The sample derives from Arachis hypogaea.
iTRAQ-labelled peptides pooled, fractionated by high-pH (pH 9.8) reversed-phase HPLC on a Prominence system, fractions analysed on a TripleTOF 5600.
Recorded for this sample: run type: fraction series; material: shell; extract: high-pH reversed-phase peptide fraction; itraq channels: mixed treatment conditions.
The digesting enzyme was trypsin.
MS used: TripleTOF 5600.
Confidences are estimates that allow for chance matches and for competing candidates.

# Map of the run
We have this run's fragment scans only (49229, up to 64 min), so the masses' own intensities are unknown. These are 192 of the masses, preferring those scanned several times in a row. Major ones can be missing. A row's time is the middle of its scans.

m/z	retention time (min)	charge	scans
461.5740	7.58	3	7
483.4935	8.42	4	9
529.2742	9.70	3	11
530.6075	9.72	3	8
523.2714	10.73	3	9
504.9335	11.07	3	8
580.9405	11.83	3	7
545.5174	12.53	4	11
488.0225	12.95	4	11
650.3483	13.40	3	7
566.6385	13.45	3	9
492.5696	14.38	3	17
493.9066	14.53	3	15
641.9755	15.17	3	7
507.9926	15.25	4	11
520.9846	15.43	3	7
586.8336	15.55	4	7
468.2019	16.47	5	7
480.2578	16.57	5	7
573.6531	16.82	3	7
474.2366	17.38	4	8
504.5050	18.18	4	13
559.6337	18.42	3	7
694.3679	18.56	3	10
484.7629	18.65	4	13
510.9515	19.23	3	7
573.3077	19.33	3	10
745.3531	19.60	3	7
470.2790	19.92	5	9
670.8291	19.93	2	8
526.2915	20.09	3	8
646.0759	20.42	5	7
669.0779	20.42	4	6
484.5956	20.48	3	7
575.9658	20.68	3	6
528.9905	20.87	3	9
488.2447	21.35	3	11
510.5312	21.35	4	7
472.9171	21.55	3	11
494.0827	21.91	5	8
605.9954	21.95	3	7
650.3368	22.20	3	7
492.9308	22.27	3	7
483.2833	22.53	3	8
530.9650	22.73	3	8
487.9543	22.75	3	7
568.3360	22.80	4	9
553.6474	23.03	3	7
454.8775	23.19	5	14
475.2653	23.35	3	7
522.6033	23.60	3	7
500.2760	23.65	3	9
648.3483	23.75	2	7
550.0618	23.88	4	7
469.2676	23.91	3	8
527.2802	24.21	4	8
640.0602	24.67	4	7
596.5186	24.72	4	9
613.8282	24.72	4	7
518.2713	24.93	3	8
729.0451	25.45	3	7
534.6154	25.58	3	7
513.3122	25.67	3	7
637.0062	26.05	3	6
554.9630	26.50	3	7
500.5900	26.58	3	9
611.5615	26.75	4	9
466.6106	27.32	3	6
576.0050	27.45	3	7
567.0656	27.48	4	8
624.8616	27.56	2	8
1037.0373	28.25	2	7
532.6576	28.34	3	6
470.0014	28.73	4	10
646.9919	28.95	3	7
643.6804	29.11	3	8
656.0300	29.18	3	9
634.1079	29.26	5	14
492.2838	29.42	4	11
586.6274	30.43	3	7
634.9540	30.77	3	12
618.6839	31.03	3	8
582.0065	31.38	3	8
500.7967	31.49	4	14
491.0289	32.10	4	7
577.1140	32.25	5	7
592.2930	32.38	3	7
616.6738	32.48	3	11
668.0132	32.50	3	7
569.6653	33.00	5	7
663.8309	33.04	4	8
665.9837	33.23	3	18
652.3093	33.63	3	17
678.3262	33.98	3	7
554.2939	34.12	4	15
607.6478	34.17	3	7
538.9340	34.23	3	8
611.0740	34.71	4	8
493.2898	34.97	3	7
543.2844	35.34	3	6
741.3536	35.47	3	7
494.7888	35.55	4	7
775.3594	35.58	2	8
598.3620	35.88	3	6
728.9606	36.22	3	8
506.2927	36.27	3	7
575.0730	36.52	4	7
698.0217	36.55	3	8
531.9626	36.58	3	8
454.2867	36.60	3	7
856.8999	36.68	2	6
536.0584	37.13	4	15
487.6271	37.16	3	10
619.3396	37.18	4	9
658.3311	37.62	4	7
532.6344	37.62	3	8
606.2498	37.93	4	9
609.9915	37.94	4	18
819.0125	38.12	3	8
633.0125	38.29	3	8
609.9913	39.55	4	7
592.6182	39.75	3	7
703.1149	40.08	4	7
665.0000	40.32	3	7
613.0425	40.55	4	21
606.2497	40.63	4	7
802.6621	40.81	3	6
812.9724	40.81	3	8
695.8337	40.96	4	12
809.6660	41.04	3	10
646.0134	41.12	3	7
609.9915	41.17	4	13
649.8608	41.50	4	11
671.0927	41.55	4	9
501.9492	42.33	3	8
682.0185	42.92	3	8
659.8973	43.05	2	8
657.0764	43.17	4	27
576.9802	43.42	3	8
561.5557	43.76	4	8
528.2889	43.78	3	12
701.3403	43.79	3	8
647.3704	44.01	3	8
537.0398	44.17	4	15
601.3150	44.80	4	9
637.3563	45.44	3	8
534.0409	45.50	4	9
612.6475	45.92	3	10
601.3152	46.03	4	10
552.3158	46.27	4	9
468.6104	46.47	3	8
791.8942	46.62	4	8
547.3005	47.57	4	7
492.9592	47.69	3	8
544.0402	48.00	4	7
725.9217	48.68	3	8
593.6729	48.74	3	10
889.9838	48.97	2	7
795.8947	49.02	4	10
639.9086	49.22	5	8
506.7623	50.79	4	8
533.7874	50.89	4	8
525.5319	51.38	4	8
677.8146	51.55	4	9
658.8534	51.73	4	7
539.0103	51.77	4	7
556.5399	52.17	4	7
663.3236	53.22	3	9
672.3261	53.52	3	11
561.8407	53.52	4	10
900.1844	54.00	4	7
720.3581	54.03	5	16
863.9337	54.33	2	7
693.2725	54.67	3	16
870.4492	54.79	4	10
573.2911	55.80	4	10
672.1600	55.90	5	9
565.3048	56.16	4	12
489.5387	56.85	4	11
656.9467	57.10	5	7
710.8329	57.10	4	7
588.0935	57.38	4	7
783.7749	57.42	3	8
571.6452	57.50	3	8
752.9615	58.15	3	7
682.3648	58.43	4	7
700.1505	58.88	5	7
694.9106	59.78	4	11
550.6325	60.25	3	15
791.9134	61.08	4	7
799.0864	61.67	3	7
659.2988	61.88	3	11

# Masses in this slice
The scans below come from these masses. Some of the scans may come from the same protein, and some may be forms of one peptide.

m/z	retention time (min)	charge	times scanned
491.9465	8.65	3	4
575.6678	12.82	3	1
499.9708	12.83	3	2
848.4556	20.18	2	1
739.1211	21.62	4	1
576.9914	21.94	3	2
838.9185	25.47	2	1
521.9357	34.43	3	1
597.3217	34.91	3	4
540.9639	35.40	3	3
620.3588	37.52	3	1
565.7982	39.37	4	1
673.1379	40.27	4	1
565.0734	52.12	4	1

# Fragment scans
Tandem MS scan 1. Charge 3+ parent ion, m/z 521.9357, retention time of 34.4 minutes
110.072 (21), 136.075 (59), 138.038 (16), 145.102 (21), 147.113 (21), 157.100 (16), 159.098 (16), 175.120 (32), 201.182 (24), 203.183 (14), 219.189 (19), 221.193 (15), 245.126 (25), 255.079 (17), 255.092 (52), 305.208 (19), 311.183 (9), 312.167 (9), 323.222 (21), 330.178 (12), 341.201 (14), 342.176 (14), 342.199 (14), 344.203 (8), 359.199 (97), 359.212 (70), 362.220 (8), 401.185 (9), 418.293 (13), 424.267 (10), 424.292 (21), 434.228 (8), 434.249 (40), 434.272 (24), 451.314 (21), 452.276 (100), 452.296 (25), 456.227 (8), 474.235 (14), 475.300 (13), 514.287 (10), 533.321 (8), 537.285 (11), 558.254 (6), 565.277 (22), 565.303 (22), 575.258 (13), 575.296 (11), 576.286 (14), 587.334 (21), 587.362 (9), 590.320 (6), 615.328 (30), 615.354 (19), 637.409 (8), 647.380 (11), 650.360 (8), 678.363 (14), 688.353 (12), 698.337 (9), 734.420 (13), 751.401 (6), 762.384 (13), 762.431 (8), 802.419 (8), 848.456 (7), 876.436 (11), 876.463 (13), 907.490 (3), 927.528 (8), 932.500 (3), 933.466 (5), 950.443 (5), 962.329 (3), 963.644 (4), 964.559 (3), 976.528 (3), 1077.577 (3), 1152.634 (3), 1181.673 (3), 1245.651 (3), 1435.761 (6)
Assigned peaks:
ion	m/z
y1	175.120
y3	359.199
y4	474.235
y5	575.296
y6	688.353
y7	802.419
b1	452.276
b2	615.354
b3	762.431
b4	876.463
y2-NH3	245.126
y3-H2O	341.201
y3-NH3	342.176
y4-H2O	456.227
y5-NH3	558.254
a1	424.292
a2	587.362
a3	734.420
a4	848.456
imm Y	136.075
Sequence: (+304.21)-FYFNITDPSR
ID confidence: 99%
From: C2 domain-containing protein (Ahy_A02g010083, A0A445EJ13)

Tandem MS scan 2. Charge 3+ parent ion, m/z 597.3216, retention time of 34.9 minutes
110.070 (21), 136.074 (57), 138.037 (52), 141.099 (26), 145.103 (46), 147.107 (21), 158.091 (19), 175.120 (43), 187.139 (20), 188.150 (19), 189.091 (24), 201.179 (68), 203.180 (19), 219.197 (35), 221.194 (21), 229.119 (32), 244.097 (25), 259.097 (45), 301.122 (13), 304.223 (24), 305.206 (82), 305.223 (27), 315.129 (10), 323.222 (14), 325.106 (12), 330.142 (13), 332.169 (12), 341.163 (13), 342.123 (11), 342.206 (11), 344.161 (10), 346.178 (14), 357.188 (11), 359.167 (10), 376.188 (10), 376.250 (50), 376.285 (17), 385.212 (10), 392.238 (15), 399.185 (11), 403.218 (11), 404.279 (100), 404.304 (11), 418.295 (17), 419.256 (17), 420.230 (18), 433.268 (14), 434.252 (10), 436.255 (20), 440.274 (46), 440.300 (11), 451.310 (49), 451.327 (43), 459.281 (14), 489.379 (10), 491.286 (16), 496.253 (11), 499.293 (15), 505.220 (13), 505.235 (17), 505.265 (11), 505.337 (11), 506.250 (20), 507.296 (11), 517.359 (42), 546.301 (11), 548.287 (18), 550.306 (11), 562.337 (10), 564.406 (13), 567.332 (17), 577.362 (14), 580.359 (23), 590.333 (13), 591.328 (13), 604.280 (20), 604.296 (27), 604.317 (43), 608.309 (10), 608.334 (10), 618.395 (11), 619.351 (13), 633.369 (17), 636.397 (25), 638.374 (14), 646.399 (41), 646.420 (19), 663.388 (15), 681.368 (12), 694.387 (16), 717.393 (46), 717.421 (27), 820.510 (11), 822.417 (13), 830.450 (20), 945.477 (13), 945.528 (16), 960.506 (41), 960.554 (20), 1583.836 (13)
Assigned peaks:
ion	m/z
y1	175.120
y3	376.188
y4	505.235
y5	604.296
y6	717.393
y7	830.450
y8	945.477
b1	404.279
b2	517.359
b3	646.399
b4	717.421
b6	960.554
y1-NH3	158.091
y3-NH3	359.167
a1	376.285
a2	489.379
a3	618.395
precursor-H2O 3+	591.328
internal AQD	315.129
tag ion	305.206
Sequence: (+304.21)-VIEAQDLLVENSR
ID confidence: 99%
From: C2 domain-containing protein (Ahy_A02g010083, A0A445EJ13)

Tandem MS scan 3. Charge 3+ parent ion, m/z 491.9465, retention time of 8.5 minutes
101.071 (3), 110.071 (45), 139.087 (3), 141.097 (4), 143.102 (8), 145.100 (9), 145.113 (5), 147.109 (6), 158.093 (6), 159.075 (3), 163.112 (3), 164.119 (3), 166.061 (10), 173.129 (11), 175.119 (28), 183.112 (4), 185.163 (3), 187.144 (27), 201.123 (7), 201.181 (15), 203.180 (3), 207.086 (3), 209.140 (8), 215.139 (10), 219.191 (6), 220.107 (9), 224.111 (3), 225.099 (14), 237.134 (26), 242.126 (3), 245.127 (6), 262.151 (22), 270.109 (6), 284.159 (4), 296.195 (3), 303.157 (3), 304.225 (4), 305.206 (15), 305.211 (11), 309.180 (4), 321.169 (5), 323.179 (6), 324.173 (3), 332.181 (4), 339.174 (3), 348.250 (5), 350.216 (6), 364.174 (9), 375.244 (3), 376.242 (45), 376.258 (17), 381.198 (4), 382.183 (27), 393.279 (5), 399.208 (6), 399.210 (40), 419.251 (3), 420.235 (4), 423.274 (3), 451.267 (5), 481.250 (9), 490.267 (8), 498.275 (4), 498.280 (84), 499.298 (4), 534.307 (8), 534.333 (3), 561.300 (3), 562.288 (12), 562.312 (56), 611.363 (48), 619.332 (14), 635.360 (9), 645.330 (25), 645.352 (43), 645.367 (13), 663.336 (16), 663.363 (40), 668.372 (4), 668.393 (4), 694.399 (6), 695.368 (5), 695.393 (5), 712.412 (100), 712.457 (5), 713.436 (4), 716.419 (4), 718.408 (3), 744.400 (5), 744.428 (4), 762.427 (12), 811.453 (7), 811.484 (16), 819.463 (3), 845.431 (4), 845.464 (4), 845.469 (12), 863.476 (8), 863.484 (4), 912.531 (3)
Assigned peaks:
ion	m/z
y1	175.119
y2	262.151
y3	399.210
y4	498.280
y5	611.363
y6	712.412
y7	811.484
y8	912.531
b3	562.312
b4	663.363
b5	762.427
b6	863.476
y1-NH3	158.093
y2-NH3	245.127
y3-H2O	381.198
y3-NH3	382.183
y4-NH3	481.250
y6-H2O	694.399
y6-NH3	695.393
b4-H2O	645.352
b5-H2O	744.428
b6-H2O	845.469
a1	348.250
a4	635.360
internal TV-CO	173.129
internal TV-H2O	183.112
internal TI-CO	187.144
internal TV	201.123
internal HS-H2O	207.086
internal VH-CO	209.140
internal TI	215.139
internal HS	225.099
internal VH	237.134
internal IVH	350.216
internal TIVH	451.267
imm H	110.071
tag ion	305.211
Sequence: (+304.21)-ADATVTIVHSR
ID confidence: 99%
From: Uncharacterized protein (Ahy_B06g080530, A0A444YI88)

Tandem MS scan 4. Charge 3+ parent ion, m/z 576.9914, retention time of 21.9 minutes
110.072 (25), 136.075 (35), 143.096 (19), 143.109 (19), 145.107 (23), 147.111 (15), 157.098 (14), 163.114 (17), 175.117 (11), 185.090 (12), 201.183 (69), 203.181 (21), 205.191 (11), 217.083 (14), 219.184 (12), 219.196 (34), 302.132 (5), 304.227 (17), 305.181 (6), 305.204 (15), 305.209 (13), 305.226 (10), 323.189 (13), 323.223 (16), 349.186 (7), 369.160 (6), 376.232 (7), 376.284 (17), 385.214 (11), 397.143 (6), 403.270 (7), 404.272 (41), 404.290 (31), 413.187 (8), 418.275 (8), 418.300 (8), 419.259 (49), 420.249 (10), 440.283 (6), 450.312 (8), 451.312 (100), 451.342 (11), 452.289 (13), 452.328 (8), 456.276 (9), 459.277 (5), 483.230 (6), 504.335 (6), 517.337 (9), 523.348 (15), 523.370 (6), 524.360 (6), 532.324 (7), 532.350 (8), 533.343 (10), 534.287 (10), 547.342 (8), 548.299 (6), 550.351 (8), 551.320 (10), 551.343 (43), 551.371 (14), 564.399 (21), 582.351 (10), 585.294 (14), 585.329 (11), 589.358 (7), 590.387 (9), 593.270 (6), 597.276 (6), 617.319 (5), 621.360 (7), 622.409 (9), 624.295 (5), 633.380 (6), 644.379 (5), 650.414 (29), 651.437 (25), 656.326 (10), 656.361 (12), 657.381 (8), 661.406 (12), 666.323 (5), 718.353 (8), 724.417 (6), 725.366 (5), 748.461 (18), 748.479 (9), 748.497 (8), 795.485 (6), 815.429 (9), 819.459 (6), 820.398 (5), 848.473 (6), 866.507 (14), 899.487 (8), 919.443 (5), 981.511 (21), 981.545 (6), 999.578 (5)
Assigned peaks:
ion	m/z
y1	451.312
y2	564.399
y3	651.437
y4	748.479
b1	404.272
b2	551.343
b3	650.414
b6	981.511
b2-H2O	533.343
b5-H2O	848.473
a1	376.284
a2	523.348
a3	622.409
tag ion	305.209
a2 iso1	524.360
Sequence: (+304.21)-VFVTDDPSIK(+304.21)
ID confidence: 99%
From: C2 domain-containing protein (Ahy_A02g010083, A0A445EJ13)

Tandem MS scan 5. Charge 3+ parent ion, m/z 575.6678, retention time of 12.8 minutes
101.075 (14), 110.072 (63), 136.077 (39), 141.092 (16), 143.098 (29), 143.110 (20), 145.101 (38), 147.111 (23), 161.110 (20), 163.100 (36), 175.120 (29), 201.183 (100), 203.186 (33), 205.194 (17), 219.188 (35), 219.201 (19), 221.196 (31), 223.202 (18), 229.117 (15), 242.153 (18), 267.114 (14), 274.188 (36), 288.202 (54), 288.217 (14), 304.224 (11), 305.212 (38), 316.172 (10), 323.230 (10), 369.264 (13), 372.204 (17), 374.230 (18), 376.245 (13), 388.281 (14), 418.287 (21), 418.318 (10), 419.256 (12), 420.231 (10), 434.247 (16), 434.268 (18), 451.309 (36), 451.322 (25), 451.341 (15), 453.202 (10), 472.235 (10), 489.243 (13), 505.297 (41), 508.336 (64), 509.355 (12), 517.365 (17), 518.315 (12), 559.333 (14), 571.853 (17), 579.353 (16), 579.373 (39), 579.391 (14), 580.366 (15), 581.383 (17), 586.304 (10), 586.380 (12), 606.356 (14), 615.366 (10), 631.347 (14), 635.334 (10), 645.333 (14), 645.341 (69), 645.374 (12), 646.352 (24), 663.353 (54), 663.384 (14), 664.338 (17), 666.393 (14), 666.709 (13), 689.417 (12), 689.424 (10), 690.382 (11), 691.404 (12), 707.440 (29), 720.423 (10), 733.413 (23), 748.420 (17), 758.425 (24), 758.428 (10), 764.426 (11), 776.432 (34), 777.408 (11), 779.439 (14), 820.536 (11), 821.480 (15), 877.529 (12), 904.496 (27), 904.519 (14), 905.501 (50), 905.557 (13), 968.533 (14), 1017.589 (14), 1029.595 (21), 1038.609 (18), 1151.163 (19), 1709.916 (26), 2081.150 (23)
Assigned peaks:
ion	m/z
y1	451.322
y2	508.336
y3	579.373
y4	707.440
y5	820.536
b1	434.247
b2	505.297
b4	663.353
b5	776.432
b6	904.496
b7	1017.589
y4-H2O	689.417
y4-NH3	690.382
b4-H2O	645.341
b5-H2O	758.428
tag ion	305.212
y3 iso1	580.366
b4-H2O iso1	646.352
b6 iso1	905.501
Sequence: (+304.21)-EAASLQIQAGK(+304.21) as its M+1 isotope
ID confidence: 99%
From: UTP--glucose-1-phosphate uridylyltransferase (Ahy_B02g058868, A0A445AFK9)

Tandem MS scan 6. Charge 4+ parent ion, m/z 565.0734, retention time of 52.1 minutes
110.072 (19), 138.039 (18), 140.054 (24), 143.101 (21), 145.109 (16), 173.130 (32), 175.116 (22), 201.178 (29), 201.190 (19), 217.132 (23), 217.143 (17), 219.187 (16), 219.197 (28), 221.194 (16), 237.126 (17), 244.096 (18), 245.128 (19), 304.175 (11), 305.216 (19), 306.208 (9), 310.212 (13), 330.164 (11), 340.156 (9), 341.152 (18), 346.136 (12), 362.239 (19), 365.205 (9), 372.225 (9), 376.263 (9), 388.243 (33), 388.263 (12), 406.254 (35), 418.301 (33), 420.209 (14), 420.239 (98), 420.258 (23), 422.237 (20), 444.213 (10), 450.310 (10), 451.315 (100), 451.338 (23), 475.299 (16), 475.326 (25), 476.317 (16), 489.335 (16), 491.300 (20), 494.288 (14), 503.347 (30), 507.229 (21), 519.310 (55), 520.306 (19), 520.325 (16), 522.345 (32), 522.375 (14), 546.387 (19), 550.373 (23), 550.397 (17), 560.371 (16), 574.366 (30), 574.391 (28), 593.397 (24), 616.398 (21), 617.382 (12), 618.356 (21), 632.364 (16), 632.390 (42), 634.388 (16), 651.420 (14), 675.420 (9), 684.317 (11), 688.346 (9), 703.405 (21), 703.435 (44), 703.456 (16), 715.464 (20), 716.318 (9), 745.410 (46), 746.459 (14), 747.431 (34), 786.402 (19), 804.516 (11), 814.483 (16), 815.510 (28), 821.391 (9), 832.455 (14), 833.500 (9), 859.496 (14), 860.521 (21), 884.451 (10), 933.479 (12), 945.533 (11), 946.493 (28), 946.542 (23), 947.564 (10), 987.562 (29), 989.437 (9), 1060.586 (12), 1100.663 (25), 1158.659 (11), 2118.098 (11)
Assigned peaks:
ion	m/z
y1	451.315
y2	550.397
y3	651.420
y6	1060.586
b1	418.301
b2	475.326
b3	574.391
b4	703.435
b7	987.562
b8	1100.663
y3-NH3	634.388
a3	546.387
tag ion	305.216
Sequence: (+304.21)-LGVEVQGLPFFDTVK(+304.21)
ID confidence: 99%
From: a variant or close relative of Glycine cleavage system P protein (Ahy_B06g085827, A0A444YVR3)

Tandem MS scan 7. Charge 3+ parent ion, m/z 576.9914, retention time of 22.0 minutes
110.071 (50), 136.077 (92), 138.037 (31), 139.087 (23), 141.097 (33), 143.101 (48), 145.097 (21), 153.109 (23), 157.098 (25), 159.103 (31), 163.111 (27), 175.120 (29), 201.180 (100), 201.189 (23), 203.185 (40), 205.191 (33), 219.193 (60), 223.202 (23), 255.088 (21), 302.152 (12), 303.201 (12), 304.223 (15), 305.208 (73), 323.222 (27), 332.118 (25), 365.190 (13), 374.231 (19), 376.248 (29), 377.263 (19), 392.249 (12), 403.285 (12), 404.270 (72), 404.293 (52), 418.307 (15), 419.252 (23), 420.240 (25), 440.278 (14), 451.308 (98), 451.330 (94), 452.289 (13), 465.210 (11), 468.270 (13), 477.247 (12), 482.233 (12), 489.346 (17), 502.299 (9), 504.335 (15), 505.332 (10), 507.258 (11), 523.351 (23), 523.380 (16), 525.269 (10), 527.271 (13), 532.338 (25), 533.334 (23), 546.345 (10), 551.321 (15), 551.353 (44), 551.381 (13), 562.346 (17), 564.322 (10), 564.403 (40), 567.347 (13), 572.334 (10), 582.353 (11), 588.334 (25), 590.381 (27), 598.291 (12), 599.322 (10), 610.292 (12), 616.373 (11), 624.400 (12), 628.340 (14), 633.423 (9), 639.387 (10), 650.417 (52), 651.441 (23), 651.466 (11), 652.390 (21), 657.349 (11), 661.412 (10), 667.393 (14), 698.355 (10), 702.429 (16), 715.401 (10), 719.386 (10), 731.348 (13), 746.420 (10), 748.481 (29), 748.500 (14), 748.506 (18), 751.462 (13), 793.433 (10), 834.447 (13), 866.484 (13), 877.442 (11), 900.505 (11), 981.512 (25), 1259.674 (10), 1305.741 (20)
Same precursor as scan 4 and at about the same time. Shared peaks include that scan's b1, b2, b3, b6, y1, y2, y3 and y4.
Assigned peaks:
ion	m/z
y1	451.308
y2	564.403
y3	651.441
y4	748.481
b1	404.270
b2	551.353
b3	650.417
b4	751.462
b5	866.484
b6	981.512
y3-H2O	633.423
b2-H2O	533.334
a2	523.351
tag ion	305.208
Sequence: (+304.21)-VFVTDDPSIK(+304.21)
ID confidence: 99%
From: C2 domain-containing protein (Ahy_A02g010083, A0A445EJ13)

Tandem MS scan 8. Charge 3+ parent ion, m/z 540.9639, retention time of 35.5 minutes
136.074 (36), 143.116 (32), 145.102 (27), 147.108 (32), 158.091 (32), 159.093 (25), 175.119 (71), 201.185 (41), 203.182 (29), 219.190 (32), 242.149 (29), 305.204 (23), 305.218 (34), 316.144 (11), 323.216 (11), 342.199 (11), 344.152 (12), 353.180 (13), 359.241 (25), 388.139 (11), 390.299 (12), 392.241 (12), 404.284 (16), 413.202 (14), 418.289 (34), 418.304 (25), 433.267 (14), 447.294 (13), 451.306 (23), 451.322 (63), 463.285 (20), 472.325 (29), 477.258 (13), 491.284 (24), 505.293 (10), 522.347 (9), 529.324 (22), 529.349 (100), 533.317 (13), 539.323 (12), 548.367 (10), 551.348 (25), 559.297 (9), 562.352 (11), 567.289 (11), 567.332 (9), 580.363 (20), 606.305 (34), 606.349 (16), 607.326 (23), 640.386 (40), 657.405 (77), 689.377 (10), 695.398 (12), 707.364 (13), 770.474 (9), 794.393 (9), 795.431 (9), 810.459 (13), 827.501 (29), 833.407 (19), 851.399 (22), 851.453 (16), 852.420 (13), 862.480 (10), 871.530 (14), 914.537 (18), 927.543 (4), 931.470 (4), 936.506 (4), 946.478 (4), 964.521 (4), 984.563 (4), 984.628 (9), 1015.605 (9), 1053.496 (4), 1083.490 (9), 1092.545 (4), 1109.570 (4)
Assigned peaks:
ion	m/z
y1	175.119
y3	359.241
y4	472.325
y5	529.349
y6	657.405
y7	770.474
y8	827.501
y9	914.537
y10	1015.605
b1	491.284
b2	606.305
b3	707.364
b4	794.393
b5	851.399
b6	964.521
b7	1092.545
y1-NH3	158.091
y6-NH3	640.386
y8-NH3	810.459
b3-H2O	689.377
b5-H2O	833.407
b6-H2O	946.478
a1	463.285
a6	936.506
internal LQ	242.149
imm W	159.093
Sequence: (+304.21)-WDTSGLQGLALR
ID confidence: 99%
From: CBM20 domain-containing protein (Ahy_B09g099418, A0A444XTP1)

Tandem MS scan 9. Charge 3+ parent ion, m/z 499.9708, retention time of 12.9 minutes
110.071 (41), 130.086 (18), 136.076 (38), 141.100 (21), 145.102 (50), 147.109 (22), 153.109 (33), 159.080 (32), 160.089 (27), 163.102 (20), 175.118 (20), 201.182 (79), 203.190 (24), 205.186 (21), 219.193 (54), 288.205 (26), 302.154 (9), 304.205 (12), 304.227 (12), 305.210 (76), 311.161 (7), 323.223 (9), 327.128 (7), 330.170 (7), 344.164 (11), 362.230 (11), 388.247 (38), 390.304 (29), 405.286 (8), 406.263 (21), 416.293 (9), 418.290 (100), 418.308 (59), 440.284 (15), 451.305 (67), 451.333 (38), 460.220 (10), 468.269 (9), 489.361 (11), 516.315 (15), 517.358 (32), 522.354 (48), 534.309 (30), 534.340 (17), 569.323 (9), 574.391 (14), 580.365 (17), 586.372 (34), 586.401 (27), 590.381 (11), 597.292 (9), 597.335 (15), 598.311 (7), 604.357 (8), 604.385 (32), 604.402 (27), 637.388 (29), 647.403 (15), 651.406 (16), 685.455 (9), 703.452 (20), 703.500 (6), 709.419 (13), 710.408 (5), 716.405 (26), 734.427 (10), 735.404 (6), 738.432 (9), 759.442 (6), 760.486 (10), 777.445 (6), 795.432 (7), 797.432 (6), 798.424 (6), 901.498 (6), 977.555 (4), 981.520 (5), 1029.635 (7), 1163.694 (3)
Assigned peaks:
ion	m/z
y1	451.305
y2	522.354
y3	637.388
y4	738.432
y5	795.432
y7	981.520
b1	418.290
b2	517.358
b3	604.402
b4	703.452
b5	760.486
y5-H2O	777.445
b3-H2O	586.401
b4-H2O	685.455
a1	390.304
a2	489.361
tag ion	305.210
Sequence: (+304.21)-IVSVGTDAK(+304.21)
ID confidence: 99%
From: Glycine cleavage system P protein (Ahy_B06g085827, A0A444YVR3)

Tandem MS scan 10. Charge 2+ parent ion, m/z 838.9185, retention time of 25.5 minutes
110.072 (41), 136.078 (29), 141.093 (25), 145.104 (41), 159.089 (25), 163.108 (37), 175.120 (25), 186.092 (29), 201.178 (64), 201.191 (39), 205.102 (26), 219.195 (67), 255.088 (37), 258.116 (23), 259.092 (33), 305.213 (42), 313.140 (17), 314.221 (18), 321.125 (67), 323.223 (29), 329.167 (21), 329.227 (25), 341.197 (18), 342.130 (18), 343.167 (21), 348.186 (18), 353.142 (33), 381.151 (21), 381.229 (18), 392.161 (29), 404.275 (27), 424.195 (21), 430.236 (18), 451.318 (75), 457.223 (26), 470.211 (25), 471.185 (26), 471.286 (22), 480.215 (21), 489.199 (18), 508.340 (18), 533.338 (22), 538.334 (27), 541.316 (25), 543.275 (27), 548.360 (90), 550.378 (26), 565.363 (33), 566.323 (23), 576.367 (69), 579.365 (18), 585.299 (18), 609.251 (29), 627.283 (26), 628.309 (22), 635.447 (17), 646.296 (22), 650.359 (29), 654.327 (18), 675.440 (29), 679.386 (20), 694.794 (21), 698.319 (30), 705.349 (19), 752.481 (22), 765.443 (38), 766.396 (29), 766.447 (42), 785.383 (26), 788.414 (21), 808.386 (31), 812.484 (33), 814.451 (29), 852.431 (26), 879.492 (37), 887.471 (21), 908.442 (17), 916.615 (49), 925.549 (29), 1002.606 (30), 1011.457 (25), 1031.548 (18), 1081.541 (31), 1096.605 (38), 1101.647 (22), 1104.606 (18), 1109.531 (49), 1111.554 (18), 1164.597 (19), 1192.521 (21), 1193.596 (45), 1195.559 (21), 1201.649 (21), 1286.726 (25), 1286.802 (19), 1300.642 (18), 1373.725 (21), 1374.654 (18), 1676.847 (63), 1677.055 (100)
Assigned peaks: -
Sequence: no confident match

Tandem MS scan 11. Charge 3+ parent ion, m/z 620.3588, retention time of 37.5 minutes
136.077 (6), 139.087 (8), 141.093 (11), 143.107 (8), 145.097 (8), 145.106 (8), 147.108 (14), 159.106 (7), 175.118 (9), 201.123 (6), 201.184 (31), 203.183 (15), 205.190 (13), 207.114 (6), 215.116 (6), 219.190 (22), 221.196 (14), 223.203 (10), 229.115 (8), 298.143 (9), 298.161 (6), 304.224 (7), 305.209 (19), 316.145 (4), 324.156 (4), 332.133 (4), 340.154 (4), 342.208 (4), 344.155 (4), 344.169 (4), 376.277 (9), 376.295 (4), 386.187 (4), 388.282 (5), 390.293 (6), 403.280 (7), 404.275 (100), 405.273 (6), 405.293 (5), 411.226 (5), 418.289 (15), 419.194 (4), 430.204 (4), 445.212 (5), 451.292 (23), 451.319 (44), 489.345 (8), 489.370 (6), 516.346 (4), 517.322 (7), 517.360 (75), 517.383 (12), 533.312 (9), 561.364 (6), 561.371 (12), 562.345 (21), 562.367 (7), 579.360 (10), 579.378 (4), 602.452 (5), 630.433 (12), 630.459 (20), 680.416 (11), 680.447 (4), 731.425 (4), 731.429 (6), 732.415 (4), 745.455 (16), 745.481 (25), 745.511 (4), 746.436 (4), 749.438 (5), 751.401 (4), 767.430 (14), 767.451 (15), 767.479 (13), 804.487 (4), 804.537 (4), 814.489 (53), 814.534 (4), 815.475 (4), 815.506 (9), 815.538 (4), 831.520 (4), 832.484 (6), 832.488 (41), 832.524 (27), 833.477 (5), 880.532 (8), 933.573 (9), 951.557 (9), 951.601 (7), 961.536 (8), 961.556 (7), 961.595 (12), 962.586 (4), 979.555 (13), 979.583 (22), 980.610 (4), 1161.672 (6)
Assigned peaks:
ion	m/z
y1	451.319
y2	579.378
y3	680.416
y4	767.451
y5	880.532
b1	404.275
b2	517.360
b3	630.459
b4	745.481
b5	832.524
b6	979.583
y2-H2O	561.364
y2-NH3	562.345
y4-H2O	749.438
b5-H2O	814.489
b6-H2O	961.556
b8-H2O	1161.672
a1	376.295
a2	489.370
a3	602.452
internal LDS-H2O	298.143
internal LDS	316.145
internal LLD	342.208
tag ion	305.209
b1 iso1	405.273
b5-H2O iso1	815.506
Sequence: (+304.21)-VLLDSFISTQK(+304.21)
ID confidence: 99%
From: DNA replication licensing factor MCM2 (Ahy_A01g001093, A0A445EM19)

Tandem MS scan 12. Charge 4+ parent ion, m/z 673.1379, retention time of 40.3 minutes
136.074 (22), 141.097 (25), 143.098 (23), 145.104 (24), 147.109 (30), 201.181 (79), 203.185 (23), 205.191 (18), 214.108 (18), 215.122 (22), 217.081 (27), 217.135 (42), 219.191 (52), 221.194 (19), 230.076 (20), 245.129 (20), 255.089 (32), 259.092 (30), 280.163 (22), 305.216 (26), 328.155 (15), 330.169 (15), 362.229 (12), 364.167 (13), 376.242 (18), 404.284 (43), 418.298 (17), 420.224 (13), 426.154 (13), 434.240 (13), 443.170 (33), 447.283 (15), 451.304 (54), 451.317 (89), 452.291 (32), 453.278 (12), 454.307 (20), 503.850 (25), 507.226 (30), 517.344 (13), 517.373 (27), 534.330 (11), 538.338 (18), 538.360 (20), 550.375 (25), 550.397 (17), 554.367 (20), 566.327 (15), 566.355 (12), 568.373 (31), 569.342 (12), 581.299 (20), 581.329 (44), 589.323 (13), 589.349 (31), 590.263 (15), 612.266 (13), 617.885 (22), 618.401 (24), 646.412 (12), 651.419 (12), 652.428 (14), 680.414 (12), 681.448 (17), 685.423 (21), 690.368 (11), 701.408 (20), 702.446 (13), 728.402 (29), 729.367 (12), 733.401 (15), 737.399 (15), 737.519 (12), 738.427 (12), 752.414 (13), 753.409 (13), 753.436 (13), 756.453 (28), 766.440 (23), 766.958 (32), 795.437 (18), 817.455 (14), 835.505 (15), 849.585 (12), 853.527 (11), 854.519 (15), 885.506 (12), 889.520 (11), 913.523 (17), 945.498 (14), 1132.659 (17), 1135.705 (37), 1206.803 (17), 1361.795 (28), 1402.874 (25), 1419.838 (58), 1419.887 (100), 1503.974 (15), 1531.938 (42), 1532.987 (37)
Compared with scan 6, the neutral mass is about 432.26 Da heavier. The peaks in common include scan 6's y1, y2 and y3. Moved by the same mass: that scan's b4 to 1135.705 (b5 here).
Assigned peaks:
ion	m/z
y1	451.317
y2	550.397
y3	651.419
y4	766.440
y5	913.523
y10 2+	728.402
b1	737.519
b3 2+	454.307
b4 2+	503.850
b5	1135.705
b5 2+	568.373
b6 2+	617.885
b8	1419.887
b9	1532.987
b9 2+	766.958
b8-NH3	1402.874
b8-H2O 2+	701.408
internal PFFD	507.226
Sequence: (+304.21)-K(+304.21)LGVEVQGLPFFDTVK(+304.21)
ID confidence: 99%
From: a variant or close relative of Glycine cleavage system P protein (Ahy_B06g085827, A0A444YVR3)

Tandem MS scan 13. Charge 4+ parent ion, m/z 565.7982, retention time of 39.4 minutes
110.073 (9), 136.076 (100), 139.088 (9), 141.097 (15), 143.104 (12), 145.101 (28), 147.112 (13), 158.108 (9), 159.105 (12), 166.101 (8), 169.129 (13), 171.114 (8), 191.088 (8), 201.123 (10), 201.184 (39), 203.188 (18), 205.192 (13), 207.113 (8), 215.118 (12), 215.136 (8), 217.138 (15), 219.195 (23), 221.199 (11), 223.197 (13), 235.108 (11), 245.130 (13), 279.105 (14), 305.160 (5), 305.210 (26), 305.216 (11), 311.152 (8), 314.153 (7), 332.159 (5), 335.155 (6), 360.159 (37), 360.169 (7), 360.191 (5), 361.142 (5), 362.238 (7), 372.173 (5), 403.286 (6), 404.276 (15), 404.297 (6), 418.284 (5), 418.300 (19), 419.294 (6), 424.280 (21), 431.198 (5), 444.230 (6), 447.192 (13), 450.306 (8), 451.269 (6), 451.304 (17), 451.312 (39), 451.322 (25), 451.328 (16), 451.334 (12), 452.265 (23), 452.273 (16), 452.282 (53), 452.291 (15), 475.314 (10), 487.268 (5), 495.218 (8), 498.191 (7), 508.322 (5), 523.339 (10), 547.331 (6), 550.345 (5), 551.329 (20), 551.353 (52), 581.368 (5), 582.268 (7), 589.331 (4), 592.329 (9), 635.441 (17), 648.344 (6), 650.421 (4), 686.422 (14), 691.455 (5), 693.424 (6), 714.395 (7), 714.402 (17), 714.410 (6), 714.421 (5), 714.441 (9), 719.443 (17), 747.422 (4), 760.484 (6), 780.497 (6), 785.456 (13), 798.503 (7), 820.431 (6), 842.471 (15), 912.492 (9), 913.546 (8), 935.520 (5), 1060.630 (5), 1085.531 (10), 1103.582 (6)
Assigned peaks:
ion	m/z
y1	451.322
y3	635.441
y4	798.503
y5	913.546
y6	1060.630
b1	452.282
b2	551.353
b3	714.410
b4	785.456
b5	842.471
b8	1103.582
y4-H2O	780.497
b8-H2O	1085.531
a1	424.280
a2	523.339
a3	686.422
internal SPF-H2O	314.153
internal SPF	332.159
internal PFD	360.159
internal SPFD	447.192
imm Y	136.076
tag ion	305.216
Sequence: (+304.21)-FVYAGSSSPFDYALK(+304.21)
ID confidence: 99%
From: C2 domain-containing protein (Ahy_A02g010083, A0A445EJ13)

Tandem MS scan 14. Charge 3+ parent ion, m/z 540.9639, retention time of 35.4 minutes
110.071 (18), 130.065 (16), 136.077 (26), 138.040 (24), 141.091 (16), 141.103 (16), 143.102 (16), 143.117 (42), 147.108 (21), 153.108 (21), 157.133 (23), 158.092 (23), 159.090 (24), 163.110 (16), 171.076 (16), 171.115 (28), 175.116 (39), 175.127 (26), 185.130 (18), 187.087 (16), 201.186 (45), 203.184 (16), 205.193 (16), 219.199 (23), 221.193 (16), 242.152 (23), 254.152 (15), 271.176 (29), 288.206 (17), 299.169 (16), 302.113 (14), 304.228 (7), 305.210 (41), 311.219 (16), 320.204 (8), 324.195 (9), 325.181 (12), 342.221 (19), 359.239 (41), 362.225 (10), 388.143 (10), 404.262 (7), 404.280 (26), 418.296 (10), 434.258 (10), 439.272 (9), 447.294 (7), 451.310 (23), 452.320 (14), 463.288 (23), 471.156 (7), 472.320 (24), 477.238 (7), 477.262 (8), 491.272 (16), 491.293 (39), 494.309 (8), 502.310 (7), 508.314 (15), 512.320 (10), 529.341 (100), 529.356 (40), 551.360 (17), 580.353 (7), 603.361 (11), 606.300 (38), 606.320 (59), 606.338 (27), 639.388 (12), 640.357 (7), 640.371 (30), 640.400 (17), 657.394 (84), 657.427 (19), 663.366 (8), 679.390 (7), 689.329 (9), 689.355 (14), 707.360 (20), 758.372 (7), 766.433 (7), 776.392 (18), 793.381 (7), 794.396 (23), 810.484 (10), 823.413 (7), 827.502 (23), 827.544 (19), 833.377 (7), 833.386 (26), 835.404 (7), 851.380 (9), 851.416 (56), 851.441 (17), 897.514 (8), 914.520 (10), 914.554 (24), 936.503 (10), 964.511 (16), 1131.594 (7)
Same precursor as scan 8 and at about the same time. Recurring here: scan 8's b6, y1, y3, y4, y5, y6, y8 and y9.
Assigned peaks:
ion	m/z
y1	175.116
y2	288.206
y3	359.239
y4	472.320
y5	529.341
y6	657.394
y8	827.502
y9	914.554
y10 2+	508.314
b1	491.293
b2	606.320
b3	707.360
b4	794.396
b5	851.416
b6	964.511
y1-NH3	158.092
y2-NH3	271.176
y3-NH3	342.221
y5-NH3	512.320
y6-NH3	640.371
y8-NH3	810.484
y9-NH3	897.514
b3-H2O	689.355
b4-H2O	776.392
b5-H2O	833.386
b8-H2O	1131.594
a1	463.288
a3	679.390
a5	823.413
a6	936.503
internal GL-CO	143.117
internal LA-CO	157.133
internal GL	171.115
internal LA	185.130
internal LQ	242.152
internal GLQ	299.169
imm W	159.090
tag ion	305.210
Sequence: (+304.21)-WDTSGLQGLALR
ID confidence: 99%
From: CBM20 domain-containing protein (Ahy_B09g099418, A0A444XTP1)

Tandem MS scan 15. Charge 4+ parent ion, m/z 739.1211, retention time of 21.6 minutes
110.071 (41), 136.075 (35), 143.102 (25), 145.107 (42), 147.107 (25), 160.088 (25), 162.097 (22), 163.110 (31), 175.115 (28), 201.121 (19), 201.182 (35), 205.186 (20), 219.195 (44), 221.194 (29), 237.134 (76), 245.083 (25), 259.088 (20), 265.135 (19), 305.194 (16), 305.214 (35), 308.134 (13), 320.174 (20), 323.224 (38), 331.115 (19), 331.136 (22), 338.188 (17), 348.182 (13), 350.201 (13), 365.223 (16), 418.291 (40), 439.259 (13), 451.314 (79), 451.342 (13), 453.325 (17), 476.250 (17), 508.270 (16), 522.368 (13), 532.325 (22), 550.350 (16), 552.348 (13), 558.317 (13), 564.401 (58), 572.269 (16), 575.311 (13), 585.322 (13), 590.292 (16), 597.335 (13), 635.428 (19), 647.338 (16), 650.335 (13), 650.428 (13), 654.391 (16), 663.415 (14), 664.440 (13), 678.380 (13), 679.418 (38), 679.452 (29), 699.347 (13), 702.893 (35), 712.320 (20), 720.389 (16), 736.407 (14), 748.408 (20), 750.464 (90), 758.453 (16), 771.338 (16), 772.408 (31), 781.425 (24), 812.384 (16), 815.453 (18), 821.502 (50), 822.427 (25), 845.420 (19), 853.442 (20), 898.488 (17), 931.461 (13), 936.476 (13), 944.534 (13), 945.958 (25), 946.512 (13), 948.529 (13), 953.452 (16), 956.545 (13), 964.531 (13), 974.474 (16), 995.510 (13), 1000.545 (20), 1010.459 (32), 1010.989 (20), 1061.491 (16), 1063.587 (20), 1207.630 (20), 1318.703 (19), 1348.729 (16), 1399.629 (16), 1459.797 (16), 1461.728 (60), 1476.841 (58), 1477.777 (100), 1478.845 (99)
Assigned peaks:
ion	m/z
y1	451.314
y2	564.401
y3	679.418
y5	821.502
y7 2+	532.325
b2	237.134
b3	338.188
b5	550.350
b6	663.415
b7	750.464
b13	1461.728
b17 2+	945.958
b18 2+	1010.459
y13-NH3 2+	853.442
b3-H2O	320.174
b14-NH3 2+	772.408
b15-H2O 2+	822.427
a6	635.428
imm H	110.071
tag ion	305.214
Sequence: VHTVLISTQHDETVTNDEIAADLK(+304.21)
ID confidence: 99%
From: S-adenosylmethionine synthase (Ahy_A06g027289, I6XQQ7)

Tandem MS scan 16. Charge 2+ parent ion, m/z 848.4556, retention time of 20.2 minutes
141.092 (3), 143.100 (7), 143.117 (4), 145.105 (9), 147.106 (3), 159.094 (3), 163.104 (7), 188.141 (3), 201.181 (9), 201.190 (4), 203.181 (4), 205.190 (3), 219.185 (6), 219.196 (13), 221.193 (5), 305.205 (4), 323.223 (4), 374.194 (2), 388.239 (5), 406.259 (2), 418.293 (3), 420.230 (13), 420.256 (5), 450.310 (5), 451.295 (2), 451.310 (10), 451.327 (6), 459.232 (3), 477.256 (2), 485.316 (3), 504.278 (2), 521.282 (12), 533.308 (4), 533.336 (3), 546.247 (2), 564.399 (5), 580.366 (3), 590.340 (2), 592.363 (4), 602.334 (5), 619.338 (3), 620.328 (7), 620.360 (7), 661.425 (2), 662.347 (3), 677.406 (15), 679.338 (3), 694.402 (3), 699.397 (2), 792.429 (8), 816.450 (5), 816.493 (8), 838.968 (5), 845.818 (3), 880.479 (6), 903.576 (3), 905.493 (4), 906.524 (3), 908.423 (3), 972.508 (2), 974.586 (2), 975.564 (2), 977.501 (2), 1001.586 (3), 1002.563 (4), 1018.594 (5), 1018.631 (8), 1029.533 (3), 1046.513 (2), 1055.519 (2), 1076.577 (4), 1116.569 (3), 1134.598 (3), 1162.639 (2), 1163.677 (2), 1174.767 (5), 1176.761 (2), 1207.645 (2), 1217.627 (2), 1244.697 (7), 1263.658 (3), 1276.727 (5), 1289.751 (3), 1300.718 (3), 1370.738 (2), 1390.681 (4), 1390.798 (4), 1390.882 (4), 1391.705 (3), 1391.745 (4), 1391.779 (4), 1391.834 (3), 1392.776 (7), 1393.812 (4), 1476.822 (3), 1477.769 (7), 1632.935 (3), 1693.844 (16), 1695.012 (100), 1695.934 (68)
Assigned peaks:
ion	m/z
y1	451.310
y2	580.366
y3	694.402
y4	880.479
y6	1076.577
y7	1163.677
y8	1276.727
b1	420.230
b2	533.336
b3	620.360
b5	816.493
b6	1002.563
b7	1116.569
y3-NH3	677.406
b3-H2O	602.334
b4-H2O	699.397
a3	592.363
imm W	159.094
Sequence: (+304.21)-DLSPVWNEK(+304.21)
ID confidence: 90%
From: C2 domain-containing protein (Ahy_A02g010083, A0A445EJ13)

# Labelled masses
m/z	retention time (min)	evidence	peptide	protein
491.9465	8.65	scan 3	(+304.21)-ADATVTIVHSR	Uncharacterized protein (A0A444YI88)
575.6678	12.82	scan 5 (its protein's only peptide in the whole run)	(+304.21)-EAASLQIQAGK(+304.21) as its M+1 isotope	UTP--glucose-1-phosphate uridylyltransferase (A0A445AFK9) (rests on one peptide)
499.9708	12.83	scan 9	(+304.21)-IVSVGTDAK(+304.21)	Glycine cleavage system P protein (A0A444YVR3)
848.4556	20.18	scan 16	(+304.21)-DLSPVWNEK(+304.21)	C2 domain-containing protein (A0A445EJ13)
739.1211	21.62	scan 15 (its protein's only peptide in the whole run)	VHTVLISTQHDETVTNDEIAADLK(+304.21)	S-adenosylmethionine synthase (I6XQQ7) (rests on one peptide)
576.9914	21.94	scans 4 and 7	(+304.21)-VFVTDDPSIK(+304.21)	C2 domain-containing protein (A0A445EJ13)
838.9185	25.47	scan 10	unknown	-
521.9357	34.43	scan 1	(+304.21)-FYFNITDPSR	C2 domain-containing protein (A0A445EJ13)
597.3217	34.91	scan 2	(+304.21)-VIEAQDLLVENSR	C2 domain-containing protein (A0A445EJ13)
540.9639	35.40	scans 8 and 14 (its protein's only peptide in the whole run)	(+304.21)-WDTSGLQGLALR	CBM20 domain-containing protein (A0A444XTP1) (rests on one peptide)
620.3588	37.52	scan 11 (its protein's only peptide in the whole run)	(+304.21)-VLLDSFISTQK(+304.21)	DNA replication licensing factor MCM2 (A0A445EM19) (rests on one peptide)
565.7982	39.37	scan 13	(+304.21)-FVYAGSSSPFDYALK(+304.21)	C2 domain-containing protein (A0A445EJ13)
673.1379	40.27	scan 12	(+304.21)-K(+304.21)LGVEVQGLPFFDTVK(+304.21)	a variant or close relative of Glycine cleavage system P protein (A0A444YVR3)
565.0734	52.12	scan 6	(+304.21)-LGVEVQGLPFFDTVK(+304.21)	a variant or close relative of Glycine cleavage system P protein (A0A444YVR3)

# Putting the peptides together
- Scans 1, 2, 4, 7, 13 and 16: 5 peptides of C2 domain-containing protein (Ahy_A02g010083, A0A445EJ13). These scans cover residues 46-64, 127-136, 222-236 and 437-449 of its 1005 residues.
- Scans 6, 9 and 12: 3 peptides of Glycine cleavage system P protein (Ahy_B06g085827, A0A444YVR3) or of its close relatives.